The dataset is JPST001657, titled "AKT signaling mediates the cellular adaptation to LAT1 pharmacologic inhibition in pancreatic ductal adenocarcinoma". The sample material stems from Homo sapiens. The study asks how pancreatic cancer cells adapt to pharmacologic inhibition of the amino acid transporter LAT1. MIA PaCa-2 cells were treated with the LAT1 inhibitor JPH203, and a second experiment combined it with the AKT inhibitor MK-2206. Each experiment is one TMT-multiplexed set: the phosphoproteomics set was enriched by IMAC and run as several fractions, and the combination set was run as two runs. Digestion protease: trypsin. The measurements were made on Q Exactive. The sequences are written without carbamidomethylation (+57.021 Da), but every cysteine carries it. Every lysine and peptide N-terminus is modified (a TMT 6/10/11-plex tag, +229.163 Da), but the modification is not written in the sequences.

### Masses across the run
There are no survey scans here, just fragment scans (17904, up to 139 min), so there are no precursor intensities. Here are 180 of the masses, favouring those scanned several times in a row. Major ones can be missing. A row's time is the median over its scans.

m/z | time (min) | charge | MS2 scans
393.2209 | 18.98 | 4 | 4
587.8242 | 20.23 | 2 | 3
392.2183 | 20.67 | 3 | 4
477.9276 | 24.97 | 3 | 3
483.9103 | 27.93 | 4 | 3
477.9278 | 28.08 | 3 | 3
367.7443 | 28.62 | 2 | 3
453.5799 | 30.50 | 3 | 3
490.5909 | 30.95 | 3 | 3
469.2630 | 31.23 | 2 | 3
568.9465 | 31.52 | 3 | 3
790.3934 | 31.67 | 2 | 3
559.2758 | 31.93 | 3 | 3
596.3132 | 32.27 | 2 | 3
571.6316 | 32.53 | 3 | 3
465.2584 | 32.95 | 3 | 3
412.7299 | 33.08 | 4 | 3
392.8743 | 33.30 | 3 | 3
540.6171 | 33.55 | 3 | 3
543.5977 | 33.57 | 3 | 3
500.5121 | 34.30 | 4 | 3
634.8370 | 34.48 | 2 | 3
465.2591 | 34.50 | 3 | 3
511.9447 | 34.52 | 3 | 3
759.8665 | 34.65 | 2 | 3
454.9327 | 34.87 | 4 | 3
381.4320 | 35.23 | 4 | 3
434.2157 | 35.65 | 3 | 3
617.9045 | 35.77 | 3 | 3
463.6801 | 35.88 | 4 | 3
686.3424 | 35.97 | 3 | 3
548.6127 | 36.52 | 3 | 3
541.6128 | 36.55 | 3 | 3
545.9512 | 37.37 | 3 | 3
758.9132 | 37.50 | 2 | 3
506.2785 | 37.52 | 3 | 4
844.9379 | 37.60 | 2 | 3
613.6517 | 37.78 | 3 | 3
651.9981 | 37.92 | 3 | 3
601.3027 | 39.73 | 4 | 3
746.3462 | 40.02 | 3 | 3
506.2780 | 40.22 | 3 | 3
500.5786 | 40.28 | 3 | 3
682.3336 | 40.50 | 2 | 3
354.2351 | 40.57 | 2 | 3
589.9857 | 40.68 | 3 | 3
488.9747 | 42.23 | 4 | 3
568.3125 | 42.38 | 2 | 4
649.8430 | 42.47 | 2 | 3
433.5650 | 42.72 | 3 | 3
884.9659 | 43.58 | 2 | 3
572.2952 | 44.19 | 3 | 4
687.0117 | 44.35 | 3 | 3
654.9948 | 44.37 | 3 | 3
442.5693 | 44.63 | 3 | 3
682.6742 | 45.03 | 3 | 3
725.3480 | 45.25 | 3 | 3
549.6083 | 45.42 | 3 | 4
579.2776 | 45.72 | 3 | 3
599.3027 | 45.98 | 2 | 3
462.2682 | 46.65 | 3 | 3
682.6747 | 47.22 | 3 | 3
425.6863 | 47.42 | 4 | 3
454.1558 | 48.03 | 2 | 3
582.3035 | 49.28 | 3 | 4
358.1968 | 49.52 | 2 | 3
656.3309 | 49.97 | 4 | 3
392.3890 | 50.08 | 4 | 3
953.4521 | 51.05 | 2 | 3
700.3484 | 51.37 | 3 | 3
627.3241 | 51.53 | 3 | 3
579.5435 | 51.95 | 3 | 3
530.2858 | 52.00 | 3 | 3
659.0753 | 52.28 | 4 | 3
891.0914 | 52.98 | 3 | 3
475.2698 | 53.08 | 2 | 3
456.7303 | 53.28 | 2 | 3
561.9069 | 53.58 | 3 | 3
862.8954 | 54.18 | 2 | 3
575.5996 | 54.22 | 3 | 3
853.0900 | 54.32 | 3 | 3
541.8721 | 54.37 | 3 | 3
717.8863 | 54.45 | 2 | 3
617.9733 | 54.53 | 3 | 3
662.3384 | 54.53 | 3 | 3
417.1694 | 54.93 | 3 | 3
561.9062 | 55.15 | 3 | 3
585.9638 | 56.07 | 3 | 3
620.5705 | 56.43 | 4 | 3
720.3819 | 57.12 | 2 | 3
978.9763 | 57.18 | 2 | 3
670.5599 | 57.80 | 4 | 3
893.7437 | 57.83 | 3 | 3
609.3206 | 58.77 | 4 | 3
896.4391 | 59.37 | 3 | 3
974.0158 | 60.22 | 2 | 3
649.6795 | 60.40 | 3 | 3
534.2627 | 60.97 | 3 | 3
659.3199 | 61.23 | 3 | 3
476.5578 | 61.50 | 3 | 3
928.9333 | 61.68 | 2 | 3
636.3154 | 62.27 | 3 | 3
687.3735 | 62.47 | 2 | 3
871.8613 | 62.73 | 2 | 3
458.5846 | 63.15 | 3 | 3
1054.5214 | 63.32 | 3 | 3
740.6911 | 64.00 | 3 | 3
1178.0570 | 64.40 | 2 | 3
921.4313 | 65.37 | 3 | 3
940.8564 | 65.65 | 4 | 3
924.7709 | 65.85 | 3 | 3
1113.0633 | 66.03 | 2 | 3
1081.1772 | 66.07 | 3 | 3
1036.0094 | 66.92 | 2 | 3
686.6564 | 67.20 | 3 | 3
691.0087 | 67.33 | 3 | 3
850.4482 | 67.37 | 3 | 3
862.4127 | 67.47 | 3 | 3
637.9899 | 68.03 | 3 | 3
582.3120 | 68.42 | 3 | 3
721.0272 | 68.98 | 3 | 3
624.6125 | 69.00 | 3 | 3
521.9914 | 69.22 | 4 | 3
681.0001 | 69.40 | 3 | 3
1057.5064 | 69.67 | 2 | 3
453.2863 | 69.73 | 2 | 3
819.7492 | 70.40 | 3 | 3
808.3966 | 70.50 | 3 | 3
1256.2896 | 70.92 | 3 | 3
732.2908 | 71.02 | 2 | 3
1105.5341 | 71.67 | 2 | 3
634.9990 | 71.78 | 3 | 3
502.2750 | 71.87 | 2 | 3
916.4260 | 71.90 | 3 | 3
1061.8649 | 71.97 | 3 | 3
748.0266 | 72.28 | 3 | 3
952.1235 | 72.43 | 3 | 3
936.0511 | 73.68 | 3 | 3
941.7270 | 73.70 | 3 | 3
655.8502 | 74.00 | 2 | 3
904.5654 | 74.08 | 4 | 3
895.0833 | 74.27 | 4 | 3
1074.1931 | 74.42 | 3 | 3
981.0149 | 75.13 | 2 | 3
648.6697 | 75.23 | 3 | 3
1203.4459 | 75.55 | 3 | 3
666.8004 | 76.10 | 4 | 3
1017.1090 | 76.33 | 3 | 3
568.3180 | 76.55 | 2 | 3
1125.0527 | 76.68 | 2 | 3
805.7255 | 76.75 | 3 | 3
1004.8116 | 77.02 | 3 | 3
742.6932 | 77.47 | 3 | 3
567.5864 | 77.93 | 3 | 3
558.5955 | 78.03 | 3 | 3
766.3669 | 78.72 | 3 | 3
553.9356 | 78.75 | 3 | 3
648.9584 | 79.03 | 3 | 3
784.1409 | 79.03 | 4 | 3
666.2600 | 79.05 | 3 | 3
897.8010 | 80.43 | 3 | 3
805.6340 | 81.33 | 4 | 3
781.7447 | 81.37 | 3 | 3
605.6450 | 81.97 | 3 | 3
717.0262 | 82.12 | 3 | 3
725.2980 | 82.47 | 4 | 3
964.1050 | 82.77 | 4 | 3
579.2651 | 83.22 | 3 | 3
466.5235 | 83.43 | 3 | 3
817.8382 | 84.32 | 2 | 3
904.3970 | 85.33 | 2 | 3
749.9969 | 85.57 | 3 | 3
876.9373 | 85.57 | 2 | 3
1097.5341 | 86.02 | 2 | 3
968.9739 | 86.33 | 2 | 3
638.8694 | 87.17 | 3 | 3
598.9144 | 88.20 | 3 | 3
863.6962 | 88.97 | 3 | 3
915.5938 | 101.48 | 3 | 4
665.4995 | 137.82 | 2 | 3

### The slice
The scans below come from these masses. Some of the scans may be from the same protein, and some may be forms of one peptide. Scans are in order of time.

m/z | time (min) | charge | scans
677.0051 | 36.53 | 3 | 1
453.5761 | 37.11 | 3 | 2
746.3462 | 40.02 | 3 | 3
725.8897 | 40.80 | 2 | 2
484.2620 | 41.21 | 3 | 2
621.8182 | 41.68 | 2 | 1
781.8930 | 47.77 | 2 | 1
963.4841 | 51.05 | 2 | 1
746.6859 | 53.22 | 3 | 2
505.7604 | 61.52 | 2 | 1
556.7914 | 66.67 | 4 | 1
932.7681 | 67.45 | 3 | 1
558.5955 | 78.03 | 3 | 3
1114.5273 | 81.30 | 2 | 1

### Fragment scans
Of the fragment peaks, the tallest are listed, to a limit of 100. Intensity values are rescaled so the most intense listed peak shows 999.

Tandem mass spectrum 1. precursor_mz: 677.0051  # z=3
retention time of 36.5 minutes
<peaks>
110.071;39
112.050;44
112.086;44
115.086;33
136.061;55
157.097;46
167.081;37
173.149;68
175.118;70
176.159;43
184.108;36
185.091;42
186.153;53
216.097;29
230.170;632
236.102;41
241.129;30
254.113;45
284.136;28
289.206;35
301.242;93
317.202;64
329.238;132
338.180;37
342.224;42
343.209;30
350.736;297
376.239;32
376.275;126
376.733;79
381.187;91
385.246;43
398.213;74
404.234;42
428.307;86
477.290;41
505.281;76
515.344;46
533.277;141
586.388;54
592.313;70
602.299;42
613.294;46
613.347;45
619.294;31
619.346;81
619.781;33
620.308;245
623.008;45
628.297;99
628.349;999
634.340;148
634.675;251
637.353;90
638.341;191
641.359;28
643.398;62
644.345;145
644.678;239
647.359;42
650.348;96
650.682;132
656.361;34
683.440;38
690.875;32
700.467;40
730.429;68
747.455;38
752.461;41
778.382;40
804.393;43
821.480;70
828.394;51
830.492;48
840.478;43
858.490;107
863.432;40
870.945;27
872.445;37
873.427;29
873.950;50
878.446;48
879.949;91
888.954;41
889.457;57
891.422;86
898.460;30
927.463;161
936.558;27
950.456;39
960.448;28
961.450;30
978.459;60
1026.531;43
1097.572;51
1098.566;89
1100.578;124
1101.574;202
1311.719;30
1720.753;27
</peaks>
Putative IDs:
* SSESPSSSPSS[+79.9663]PARK | 95%
Protein: Protein DOP1B (DOP1B, Q9Y3R5)
Fragment ions:
112.086,Imm-R-17
230.170,cleaved tag
289.206,a1
317.202,b1
342.224,y4-17^2+
350.736,y4^2+
376.239,a2
376.275,y1
385.246,y5-98^2+
404.234,b2
477.290,y7-98^2+
505.281,a3
533.277,b3
586.388,y3-17
592.313,a4
602.299,b4-18
620.308,b4
644.345,precursor-98^3+
644.678,precursor-98^3+ 13C
656.361,y11-98^2+
683.440,y4-17
700.467,y4
778.382,b14-98^2+
804.393,b6
863.432,a7
891.422,b7
950.456,a8
960.448,b8-18
961.450,b8-18 13C
978.459,b8
1311.719,y11-98

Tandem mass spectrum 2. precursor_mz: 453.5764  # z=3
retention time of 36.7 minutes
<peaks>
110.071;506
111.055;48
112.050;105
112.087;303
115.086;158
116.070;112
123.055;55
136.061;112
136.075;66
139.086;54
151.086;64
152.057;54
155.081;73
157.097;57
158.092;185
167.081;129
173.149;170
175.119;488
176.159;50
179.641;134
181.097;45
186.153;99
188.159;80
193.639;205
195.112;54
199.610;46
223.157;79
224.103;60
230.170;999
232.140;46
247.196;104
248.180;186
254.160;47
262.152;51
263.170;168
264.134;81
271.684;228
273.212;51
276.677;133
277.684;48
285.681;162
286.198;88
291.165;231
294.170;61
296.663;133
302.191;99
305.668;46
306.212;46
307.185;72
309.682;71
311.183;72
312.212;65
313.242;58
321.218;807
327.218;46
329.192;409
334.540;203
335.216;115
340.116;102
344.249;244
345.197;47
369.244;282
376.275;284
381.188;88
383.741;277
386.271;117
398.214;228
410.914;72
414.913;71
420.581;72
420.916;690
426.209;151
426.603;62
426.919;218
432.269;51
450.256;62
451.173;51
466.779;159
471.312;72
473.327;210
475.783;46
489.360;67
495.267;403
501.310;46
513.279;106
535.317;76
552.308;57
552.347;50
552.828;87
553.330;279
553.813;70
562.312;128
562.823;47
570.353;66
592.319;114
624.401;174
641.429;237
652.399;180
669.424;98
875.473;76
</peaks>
Putative IDs:
* RPSVPPS[+79.9663]PGR | 99%
Protein: 1-phosphatidylinositol 3-phosphate 5-kinase (PIKFYVE, Q9Y2I7)
Fragment ions:
112.087,Imm-R-17
158.092,y1-17
175.119,y1
193.639,b1^2+
199.610,y4-98^2+
230.170,cleaved tag
232.140,y2
276.677,b3-18^2+
285.681,b3^2+
296.663,y6-98^2+
311.183,y3-18
329.192,y3
335.216,b4^2+
383.741,b5^2+
386.271,b1
398.214,y4-98
420.916,precursor-98^3+
432.269,b6^2+
466.779,b7-98^2+
495.267,y5-98
552.347,b3-18
553.330,b3-17
570.353,b3
592.319,y6-98
641.429,a4
652.399,b4-17
669.424,b4
875.473,y9-98

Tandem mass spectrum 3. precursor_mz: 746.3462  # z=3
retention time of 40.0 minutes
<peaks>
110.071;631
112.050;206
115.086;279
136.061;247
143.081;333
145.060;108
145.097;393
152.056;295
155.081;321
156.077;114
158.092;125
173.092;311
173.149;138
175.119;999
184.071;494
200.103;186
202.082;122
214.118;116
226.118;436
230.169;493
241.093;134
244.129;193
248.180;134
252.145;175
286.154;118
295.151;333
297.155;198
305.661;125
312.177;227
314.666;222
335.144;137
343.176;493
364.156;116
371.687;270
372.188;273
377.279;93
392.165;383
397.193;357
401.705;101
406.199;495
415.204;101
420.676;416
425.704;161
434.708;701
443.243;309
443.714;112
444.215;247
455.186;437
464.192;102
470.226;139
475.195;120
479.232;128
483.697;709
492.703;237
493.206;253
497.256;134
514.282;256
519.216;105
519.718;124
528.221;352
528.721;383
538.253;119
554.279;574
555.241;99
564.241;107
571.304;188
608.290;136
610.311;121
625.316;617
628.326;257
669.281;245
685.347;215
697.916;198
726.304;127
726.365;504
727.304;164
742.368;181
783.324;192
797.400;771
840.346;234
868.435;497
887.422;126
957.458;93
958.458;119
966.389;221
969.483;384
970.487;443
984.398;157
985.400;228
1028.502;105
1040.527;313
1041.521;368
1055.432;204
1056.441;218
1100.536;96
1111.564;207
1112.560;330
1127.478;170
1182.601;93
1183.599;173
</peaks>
Putative IDs:
* GS[+79.9663]SAGGGGSGAAAATAATAGGQHR | 50%
* GSS[+79.9663]AGGGGSGAAAATAATAGGQHR | 45%
Localization is not certain.
Protein: Interferon-related developmental regulator 1 (IFRD1, O00458)
Fragment ions under the best match:
110.071,Imm-H
158.092,y1-17
175.119,y1
184.071,GGS-18 internal
200.103,GAA internal
202.082,GGS internal
214.118,AAA internal
226.118,AAT-18 internal
230.169,cleaved tag
244.129,AAT internal
295.151,y2-17
312.177,y2
443.243,b3-98
497.256,y4
514.282,b4-98
554.279,y5
571.304,b5-98
608.290,y6-17
625.316,y6
628.326,b6-98
669.281,b5
685.347,b7-98
726.304,b6
726.365,y7
742.368,b8-98
783.324,b7
797.400,y8
840.346,b8
868.435,y9
957.458,b11-98
966.389,b10-18
969.483,y10
970.487,y10 13C
984.398,b10
1028.502,b12-98
1040.527,y11
1041.521,y11 13C
1055.432,b11
1056.441,b11 13C
1111.564,y12
1182.601,y13

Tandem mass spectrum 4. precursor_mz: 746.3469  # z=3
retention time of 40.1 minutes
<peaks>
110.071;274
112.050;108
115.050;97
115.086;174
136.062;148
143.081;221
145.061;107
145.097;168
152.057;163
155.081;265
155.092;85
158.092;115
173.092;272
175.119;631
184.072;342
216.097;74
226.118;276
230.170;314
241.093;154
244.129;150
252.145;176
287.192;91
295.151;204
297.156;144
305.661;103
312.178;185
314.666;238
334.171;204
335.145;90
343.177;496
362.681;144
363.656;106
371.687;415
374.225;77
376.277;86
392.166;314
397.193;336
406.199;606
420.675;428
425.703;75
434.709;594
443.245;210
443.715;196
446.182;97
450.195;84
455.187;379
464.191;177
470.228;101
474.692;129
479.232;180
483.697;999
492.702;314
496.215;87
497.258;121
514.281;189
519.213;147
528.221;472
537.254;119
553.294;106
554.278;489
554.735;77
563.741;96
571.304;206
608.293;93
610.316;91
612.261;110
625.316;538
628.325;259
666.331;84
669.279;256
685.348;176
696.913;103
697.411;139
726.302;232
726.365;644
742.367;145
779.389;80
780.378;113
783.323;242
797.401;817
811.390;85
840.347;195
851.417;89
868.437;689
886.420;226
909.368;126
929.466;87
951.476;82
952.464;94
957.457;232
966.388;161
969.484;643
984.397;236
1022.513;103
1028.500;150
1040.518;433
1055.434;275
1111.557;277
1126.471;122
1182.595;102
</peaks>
Putative IDs:
* GSS[+79.9663]AGGGGSGAAAATAATAGGQHR | 90%
* GS[+79.9663]SAGGGGSGAAAATAATAGGQHR | 10%
Localization is not certain.
Protein: Interferon-related developmental regulator 1 (IFRD1, O00458)
Fragment ions under the best match:
110.071,Imm-H
115.050,GG internal
115.086,AA-28 internal
143.081,AA internal
145.061,GS internal
145.097,AT-28 internal
155.081,AT-18 internal
158.092,y1-17
173.092,AT internal
175.119,y1
216.097,SGA internal
226.118,AAT-18 internal
230.170,cleaved tag
244.129,AAT internal
287.192,b1
295.151,y2-17
312.178,y2
374.225,b2
443.245,b3-98
497.258,y4
514.281,b4-98
537.254,y5-17
554.278,y5
571.304,b5-98
608.293,y6-17
612.261,b4
625.316,y6
628.325,b6-98
669.279,b5
685.348,b7-98
726.302,b6
726.365,y7
742.367,b8-98
779.389,y8-18
780.378,y8-17
783.323,b7
797.401,y8
840.347,b8
851.417,y9-17
868.437,y9
886.420,b10-98
909.368,b9-18
951.476,y10-18
952.464,y10-17
957.457,b11-98
966.388,b10-18
969.484,y10
984.397,b10
1022.513,y11-18
1028.500,b12-98
1040.518,y11
1055.434,b11
1111.557,y12
1126.471,b12
1182.595,y13

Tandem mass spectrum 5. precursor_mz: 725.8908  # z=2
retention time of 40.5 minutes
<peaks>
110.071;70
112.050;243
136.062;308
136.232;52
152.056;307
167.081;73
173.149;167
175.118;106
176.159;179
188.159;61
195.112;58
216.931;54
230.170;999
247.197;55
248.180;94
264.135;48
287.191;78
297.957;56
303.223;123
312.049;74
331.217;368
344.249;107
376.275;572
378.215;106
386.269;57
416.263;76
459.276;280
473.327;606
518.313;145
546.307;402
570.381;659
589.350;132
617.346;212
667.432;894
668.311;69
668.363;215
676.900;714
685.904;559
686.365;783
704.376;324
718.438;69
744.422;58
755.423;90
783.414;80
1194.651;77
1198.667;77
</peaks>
Putative IDs:
* TQSAS[+79.9663]PPPK | 99%
Protein: LINE-1 retrotransposable element ORF1 protein (L1RE1, Q9UN81)
Fragment ions:
195.112,PP internal
230.170,cleaved tag
303.223,a1
331.217,b1
376.275,y1
459.276,b2
473.327,y2
518.313,a3
546.307,b3
570.381,y3
589.350,a4
617.346,b4
667.432,y4
676.900,precursor-98^2+
686.365,b5-98
783.414,b6-98

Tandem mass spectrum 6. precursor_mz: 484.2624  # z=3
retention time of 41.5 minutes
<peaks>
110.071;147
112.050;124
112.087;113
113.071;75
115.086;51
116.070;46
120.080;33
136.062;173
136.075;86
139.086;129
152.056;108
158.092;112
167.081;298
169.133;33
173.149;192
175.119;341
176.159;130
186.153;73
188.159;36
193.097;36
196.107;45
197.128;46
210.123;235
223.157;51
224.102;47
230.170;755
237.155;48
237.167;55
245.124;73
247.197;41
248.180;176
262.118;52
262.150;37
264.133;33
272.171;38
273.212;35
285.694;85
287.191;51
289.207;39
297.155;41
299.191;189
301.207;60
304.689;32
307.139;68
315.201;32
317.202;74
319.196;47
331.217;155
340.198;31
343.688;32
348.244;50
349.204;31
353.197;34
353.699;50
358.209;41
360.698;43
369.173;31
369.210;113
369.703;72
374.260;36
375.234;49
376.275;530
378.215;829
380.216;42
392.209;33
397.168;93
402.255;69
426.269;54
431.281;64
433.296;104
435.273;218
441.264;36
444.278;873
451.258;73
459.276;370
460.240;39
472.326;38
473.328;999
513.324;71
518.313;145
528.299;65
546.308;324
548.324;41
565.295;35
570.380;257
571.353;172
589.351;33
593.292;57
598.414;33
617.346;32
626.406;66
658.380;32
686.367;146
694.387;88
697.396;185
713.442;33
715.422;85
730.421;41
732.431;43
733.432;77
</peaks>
Same neutral mass as scan 5, in a different charge state. Recurring here: that scan's b1, b2, b3, b4, y1, y2 and y3.
Putative IDs:
* TQSAS[+79.9663]PPPK | 99%
Protein: LINE-1 retrotransposable element ORF1 protein (L1RE1, Q9UN81)
Fragment ions:
230.170,cleaved tag
237.167,y2^2+
285.694,y3^2+
331.217,b1
376.275,y1
431.281,a2
441.264,b2-18
459.276,b2
473.328,y2
518.313,a3
528.299,b3-18
546.308,b3
570.380,y3
589.351,a4
617.346,b4
686.367,b5-98

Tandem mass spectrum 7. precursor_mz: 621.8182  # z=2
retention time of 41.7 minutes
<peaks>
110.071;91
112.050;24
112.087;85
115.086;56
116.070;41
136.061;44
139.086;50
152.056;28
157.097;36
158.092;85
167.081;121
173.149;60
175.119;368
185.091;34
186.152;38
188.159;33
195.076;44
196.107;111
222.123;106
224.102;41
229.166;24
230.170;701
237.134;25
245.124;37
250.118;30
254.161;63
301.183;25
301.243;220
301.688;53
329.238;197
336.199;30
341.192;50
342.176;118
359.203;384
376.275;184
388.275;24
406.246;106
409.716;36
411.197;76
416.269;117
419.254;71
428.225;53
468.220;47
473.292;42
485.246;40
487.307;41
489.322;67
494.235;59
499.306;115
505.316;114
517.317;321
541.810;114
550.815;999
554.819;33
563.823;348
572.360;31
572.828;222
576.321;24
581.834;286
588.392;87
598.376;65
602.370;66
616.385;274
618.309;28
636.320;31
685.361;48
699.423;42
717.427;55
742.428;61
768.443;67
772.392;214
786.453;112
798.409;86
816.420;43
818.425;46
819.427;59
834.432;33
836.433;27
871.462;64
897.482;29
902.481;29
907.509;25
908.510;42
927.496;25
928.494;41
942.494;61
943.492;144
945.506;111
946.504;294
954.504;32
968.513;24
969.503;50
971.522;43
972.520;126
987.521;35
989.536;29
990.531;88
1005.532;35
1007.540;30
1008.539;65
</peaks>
Putative IDs:
* VSTVTS[+79.9663]PSR | 99%
Protein: Protein ELYS (AHCTF1, Q8WYP5)
Fragment ions:
112.087,Imm-R-17
158.092,y1-17
175.119,y1
230.170,cleaved tag
245.124,y2-17
301.243,a1
329.238,b1
341.192,y3-18
342.176,y3-17
359.203,y3
388.275,a2
416.269,b2
428.225,y4-98
489.322,a3
499.306,b3-18
517.317,b3
572.828,precursor-98^2+
588.392,a4
598.376,b4-18
616.385,b4
699.423,b5-18
717.427,b5
786.453,b6-98
816.420,y8-98

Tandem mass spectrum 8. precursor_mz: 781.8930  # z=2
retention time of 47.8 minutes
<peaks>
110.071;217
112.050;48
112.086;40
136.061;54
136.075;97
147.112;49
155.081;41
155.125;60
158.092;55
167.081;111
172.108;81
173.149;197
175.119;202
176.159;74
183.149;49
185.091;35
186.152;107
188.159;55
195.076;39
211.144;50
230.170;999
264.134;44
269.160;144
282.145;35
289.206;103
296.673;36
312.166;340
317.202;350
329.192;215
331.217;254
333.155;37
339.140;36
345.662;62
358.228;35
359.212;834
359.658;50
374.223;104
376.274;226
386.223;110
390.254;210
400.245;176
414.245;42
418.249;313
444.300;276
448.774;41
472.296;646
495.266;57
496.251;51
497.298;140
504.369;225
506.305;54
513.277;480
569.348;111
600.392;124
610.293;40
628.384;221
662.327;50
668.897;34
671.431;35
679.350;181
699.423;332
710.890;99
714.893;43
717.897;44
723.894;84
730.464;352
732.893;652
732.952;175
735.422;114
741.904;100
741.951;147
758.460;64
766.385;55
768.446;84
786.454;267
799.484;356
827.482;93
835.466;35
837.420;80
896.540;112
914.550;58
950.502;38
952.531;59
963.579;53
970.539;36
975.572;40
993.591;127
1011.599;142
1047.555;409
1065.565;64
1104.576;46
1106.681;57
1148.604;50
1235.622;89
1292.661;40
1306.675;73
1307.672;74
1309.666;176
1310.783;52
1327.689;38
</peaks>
Putative IDs:
* STPLASPS[+79.9663]PSPGR | 98%
Protein: Protein ELYS (AHCTF1, Q8WYP5)
Fragment ions:
112.086,Imm-R-17
158.092,y1-17
175.119,y1
230.170,cleaved tag
264.134,PSP-18 internal
282.145,PSP internal
289.206,a1
312.166,y3-17
317.202,b1
329.192,y3
390.254,a2
418.249,b2
495.266,y5-18
496.251,y5-17
513.277,y5
600.392,a4
628.384,b4
671.431,a5
679.350,y7-98
699.423,b5
758.460,a6
766.385,y8-98
768.446,b6-18
786.454,b6
837.420,y9-98
950.502,y10-98
952.531,b8-98
1047.555,y11-98
1148.604,y12-98

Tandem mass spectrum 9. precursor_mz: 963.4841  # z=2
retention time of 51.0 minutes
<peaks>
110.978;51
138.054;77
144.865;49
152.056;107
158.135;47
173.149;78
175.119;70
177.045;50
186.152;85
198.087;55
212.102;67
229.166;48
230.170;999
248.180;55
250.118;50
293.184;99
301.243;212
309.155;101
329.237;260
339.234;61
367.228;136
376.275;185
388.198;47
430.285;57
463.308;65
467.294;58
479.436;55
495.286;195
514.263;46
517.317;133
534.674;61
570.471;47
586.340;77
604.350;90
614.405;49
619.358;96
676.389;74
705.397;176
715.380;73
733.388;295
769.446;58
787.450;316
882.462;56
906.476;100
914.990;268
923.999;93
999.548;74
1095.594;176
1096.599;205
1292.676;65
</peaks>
Putative IDs:
* VTSSEPPNPASS[+79.9663]SK | 50%
* VTSSEPPNPAS[+79.9663]SSK | 45%
Localization is not certain.
Protein: UBX domain-containing protein 4 (UBXN4, Q92575)
Fragment ions under the best match:
230.170,cleaved tag
301.243,a1
309.155,PPN internal
329.237,b1
376.275,y1
430.285,b2
463.308,y2
517.317,b3
586.340,b4-18
604.350,b4
619.358,y4-98
705.397,a5
715.380,b5-18
733.388,b5
787.450,y6-98
1095.594,y9-98
1096.599,y9-98 13C

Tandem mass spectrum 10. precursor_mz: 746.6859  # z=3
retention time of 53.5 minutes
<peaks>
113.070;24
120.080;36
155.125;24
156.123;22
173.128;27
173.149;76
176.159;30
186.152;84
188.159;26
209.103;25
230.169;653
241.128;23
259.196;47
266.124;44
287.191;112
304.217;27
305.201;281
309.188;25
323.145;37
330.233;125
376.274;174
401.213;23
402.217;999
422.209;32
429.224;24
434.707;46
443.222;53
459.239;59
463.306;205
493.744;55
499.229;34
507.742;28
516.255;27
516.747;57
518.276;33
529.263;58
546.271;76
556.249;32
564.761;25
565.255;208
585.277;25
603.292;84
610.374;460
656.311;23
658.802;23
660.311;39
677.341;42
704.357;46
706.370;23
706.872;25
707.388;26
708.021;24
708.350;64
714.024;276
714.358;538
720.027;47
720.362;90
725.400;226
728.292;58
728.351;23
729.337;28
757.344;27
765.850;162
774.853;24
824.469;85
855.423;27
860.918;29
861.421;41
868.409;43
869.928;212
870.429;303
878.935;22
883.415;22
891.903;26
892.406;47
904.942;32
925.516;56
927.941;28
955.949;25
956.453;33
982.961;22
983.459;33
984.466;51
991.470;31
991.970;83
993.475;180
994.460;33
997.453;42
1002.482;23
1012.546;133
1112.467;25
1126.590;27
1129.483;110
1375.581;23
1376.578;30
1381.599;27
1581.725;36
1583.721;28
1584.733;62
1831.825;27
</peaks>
Putative IDs:
* GN[+0.9840]GS[+79.9663]GGSRENSTVDFSK | 90%
Protein: Sodium bicarbonate cotransporter 3 (SLC4A7, Q9Y6M7)
Fragment ions:
120.080,Imm-F
230.169,cleaved tag
259.196,a1
287.191,b1
376.274,y1
402.217,b2
443.222,b8-98^2+
459.239,b3
463.306,y2
507.742,b9-98^2+
564.761,b10-98^2+
585.277,b5-98
610.374,y3
658.802,b12-98^2+
706.370,y10^2+
706.872,y10^2+ 13C
707.388,y4-18
714.024,precursor-98^3+
714.358,precursor-98^3+ 13C
725.400,y4
729.337,b7-98
765.850,b14-98^2+
824.469,y5
869.928,y15-98^2+
870.429,y15-98^2+ 13C
925.516,y6
1012.546,y7
1126.590,y8

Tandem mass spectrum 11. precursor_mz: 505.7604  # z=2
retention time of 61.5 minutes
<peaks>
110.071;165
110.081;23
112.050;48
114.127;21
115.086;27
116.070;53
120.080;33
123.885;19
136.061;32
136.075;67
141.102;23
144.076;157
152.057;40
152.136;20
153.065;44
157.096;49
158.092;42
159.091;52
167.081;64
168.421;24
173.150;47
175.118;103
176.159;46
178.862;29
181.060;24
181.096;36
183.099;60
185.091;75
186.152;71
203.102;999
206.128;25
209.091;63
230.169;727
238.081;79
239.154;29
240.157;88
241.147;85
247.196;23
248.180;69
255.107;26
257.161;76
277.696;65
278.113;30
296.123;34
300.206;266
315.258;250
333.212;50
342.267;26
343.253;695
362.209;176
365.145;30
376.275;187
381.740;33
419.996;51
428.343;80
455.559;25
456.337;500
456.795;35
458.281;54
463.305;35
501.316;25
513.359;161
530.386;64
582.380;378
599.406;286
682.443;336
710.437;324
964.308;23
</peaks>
Putative IDs:
* LLGS[+79.9663]QPS | 99%
Protein: Ubiquilin-1 (UBQLN1, Q9UMX0) (or a close relative)
Fragment ions:
185.091,y2-18
203.102,y2
230.169,cleaved tag
315.258,a1
343.253,b1
428.343,a2
456.337,b2
513.359,b3
582.380,b4-98
710.437,b5-98

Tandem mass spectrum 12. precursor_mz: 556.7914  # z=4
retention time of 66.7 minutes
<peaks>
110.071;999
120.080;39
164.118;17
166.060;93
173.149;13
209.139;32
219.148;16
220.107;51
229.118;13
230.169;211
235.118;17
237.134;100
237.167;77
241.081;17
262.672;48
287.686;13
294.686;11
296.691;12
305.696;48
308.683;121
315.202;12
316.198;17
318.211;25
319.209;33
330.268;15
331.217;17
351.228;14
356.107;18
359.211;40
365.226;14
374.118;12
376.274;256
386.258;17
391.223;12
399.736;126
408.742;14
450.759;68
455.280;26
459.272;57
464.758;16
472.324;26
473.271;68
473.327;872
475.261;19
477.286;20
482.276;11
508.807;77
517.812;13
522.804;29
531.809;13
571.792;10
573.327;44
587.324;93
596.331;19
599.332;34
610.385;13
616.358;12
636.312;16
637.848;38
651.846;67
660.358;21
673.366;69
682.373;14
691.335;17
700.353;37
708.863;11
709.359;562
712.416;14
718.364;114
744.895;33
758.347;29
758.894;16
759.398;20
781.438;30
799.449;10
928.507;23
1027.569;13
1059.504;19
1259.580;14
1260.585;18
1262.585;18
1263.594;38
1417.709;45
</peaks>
Putative IDs:
* ETRIS[+79.9663]FVEEDVHPK | 99%
Protein: Protein ELYS (AHCTF1, Q8WYP5)
Fragment ions:
110.071,Imm-H
120.080,Imm-F
209.139,VH-28 internal
229.118,VE internal
230.169,cleaved tag
235.118,HP internal
237.134,VH internal
237.167,y2^2+
305.696,y3^2+
308.683,b3^2+
331.217,a1
356.107,EED-18 internal
359.211,b1
365.226,b4^2+
374.118,EED internal
376.274,y1
399.736,b5-98^2+
473.271,b6-98^2+
473.327,y2
522.804,b7-98^2+
571.792,b7^2+
587.324,b8-98^2+
599.332,b3-17
610.385,y3
616.358,b3
636.312,b8^2+
651.846,b9-98^2+
709.359,b10-98^2+
712.416,b4-17
758.347,b10^2+
758.894,b11-98^2+
759.398,b11-98^2+ 13C
1417.709,b10-98

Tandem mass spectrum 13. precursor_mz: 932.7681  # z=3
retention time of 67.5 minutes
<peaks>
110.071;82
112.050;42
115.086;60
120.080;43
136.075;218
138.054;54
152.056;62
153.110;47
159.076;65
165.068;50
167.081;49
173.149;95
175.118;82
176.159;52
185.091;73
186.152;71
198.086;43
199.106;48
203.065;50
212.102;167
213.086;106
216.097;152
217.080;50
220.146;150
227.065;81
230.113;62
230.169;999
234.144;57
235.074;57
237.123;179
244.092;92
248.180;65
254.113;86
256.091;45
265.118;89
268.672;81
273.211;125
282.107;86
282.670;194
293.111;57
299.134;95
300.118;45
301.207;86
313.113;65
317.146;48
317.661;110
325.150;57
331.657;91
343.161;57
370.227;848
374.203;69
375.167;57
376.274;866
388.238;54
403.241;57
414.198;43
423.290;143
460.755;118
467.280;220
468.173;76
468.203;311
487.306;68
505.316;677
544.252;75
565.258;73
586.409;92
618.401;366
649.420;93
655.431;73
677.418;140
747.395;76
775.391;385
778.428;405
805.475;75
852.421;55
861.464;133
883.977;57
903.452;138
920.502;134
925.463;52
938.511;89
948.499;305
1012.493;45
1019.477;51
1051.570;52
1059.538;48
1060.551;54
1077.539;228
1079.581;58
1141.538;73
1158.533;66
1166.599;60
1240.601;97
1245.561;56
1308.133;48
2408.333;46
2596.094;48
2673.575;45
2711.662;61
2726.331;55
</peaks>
Putative IDs:
* AS[+79.9663]PPLQDSASQTYESM[+15.9949]CLEK | 99%
Protein: Transcription regulator protein BACH1 (BACH1, O14867)
Fragment ions:
136.075,Imm-Y
159.076,SA internal
198.086,SQ-18 internal
203.065,DS internal
212.102,QT-18 internal
216.097,SQ internal
217.080,ES internal
230.113,QT internal
230.169,cleaved tag
235.074,SM[+15.9949] internal
237.123,TY-28 internal
244.092,QD internal
265.118,TY internal
273.211,a1
293.111,YE internal
299.134,SQT-18 internal
301.207,b1
317.146,SQT internal
370.227,b2-98
376.274,y1
467.280,b3-98
468.203,b2
487.306,y2-18
505.316,y2
565.258,b3
618.401,y3
677.418,b5-98
747.395,a5
775.391,b5
778.428,y4
805.475,b6-98
861.464,y5-64
903.452,b6
920.502,b7-98
925.463,y5
948.499,y6-64
1012.493,y6
1077.539,y7-64
1141.538,y7
1158.533,b9-18
1240.601,y8-64
1245.561,b10-18

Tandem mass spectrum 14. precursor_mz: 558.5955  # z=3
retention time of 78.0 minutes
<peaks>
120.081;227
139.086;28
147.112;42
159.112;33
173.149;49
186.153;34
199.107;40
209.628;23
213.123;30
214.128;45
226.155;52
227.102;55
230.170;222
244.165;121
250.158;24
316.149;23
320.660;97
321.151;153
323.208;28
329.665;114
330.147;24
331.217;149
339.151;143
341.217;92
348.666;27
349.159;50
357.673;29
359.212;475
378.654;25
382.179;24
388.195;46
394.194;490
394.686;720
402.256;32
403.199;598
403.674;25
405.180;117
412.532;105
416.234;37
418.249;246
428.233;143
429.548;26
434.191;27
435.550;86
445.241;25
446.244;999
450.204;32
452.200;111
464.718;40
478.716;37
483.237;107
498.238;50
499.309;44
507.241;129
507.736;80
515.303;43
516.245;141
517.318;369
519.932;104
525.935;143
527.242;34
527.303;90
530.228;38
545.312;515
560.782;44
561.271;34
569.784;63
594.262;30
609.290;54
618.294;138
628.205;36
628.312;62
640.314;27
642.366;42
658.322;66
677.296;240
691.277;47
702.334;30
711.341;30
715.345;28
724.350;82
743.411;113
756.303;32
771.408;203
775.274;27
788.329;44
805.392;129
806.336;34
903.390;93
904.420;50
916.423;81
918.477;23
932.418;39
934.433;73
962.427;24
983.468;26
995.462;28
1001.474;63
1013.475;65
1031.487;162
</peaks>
Putative IDs:
* GY[+79.9663]FEHREDRR | 85%
Protein: Heterogeneous nuclear ribonucleoprotein U-like protein 1 (HNRNPUL1, Q9BUJ2)
Fragment ions:
120.081,Imm-F
230.170,cleaved tag
331.217,y2
428.233,y3-18
446.244,y3
525.935,precursor-98^3+
530.228,b2
677.296,b3
788.329,b4-18
806.336,b4

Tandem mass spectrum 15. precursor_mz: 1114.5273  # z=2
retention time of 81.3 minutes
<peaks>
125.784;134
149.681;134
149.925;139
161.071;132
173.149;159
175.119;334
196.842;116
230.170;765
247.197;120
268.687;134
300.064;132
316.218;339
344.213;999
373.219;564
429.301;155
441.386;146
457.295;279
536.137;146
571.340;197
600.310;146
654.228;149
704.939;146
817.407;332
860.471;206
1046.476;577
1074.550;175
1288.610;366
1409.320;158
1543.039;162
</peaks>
Putative IDs:
* NINMDNDLEVLTSS[+79.9663]PTR | 80%
* NINMDNDLEVLTS[+79.9663]SPTR | 10%
* NINMDNDLEVLT[+79.9663]SSPTR | 10%
Localization is not certain.
Protein: Ubiquitin carboxyl-terminal hydrolase 16 (USP16, Q9Y5T5)
Fragment ions under the best match:
175.119,y1
230.170,cleaved tag
316.218,a1
344.213,b1
373.219,y3
429.301,a2
457.295,b2
571.340,b3
600.310,y11-98^2+
817.407,b5
1046.476,b7
1288.610,b9

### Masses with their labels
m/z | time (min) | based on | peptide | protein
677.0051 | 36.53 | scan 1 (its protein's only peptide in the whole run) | SSESPSSSPSS[+79.9663]PARK | DOP1B (rests on one peptide)
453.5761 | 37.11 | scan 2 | RPSVPPS[+79.9663]PGR | PIKFYVE
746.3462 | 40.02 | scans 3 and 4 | GSS[+79.9663]AGGGGSGAAAATAATAGGQHR (site uncertain) | IFRD1
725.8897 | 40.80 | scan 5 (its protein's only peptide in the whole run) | TQSAS[+79.9663]PPPK | L1RE1 (rests on one peptide)
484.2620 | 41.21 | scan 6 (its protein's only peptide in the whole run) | TQSAS[+79.9663]PPPK | L1RE1 (rests on one peptide)
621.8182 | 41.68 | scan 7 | VSTVTS[+79.9663]PSR | AHCTF1
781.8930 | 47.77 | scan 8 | STPLASPS[+79.9663]PSPGR | AHCTF1
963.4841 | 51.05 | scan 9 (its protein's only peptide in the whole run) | VTSSEPPNPASS[+79.9663]SK (site uncertain) | UBXN4 (rests on one peptide)
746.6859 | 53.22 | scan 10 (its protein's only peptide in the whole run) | GN[+0.9840]GS[+79.9663]GGSRENSTVDFSK | SLC4A7 (rests on one peptide)
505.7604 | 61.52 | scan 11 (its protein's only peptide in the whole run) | LLGS[+79.9663]QPS | UBQLN1 (or a close relative) (rests on one peptide)
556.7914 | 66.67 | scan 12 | ETRIS[+79.9663]FVEEDVHPK | AHCTF1
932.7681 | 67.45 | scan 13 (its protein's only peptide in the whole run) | AS[+79.9663]PPLQDSASQTYESM[+15.9949]CLEK | BACH1 (rests on one peptide)
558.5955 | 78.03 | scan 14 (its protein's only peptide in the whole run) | GY[+79.9663]FEHREDRR | HNRNPUL1 (rests on one peptide)
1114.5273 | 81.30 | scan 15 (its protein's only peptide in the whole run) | NINMDNDLEVLTSS[+79.9663]PTR (site uncertain) | USP16 (rests on one peptide)

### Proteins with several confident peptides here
- Scans 7, 8 and 12: 3 peptides of Protein ELYS (AHCTF1, Q8WYP5). These scans cover residues 1209-1221, 1228-1241 and 1893-1901 of its 2266 residues.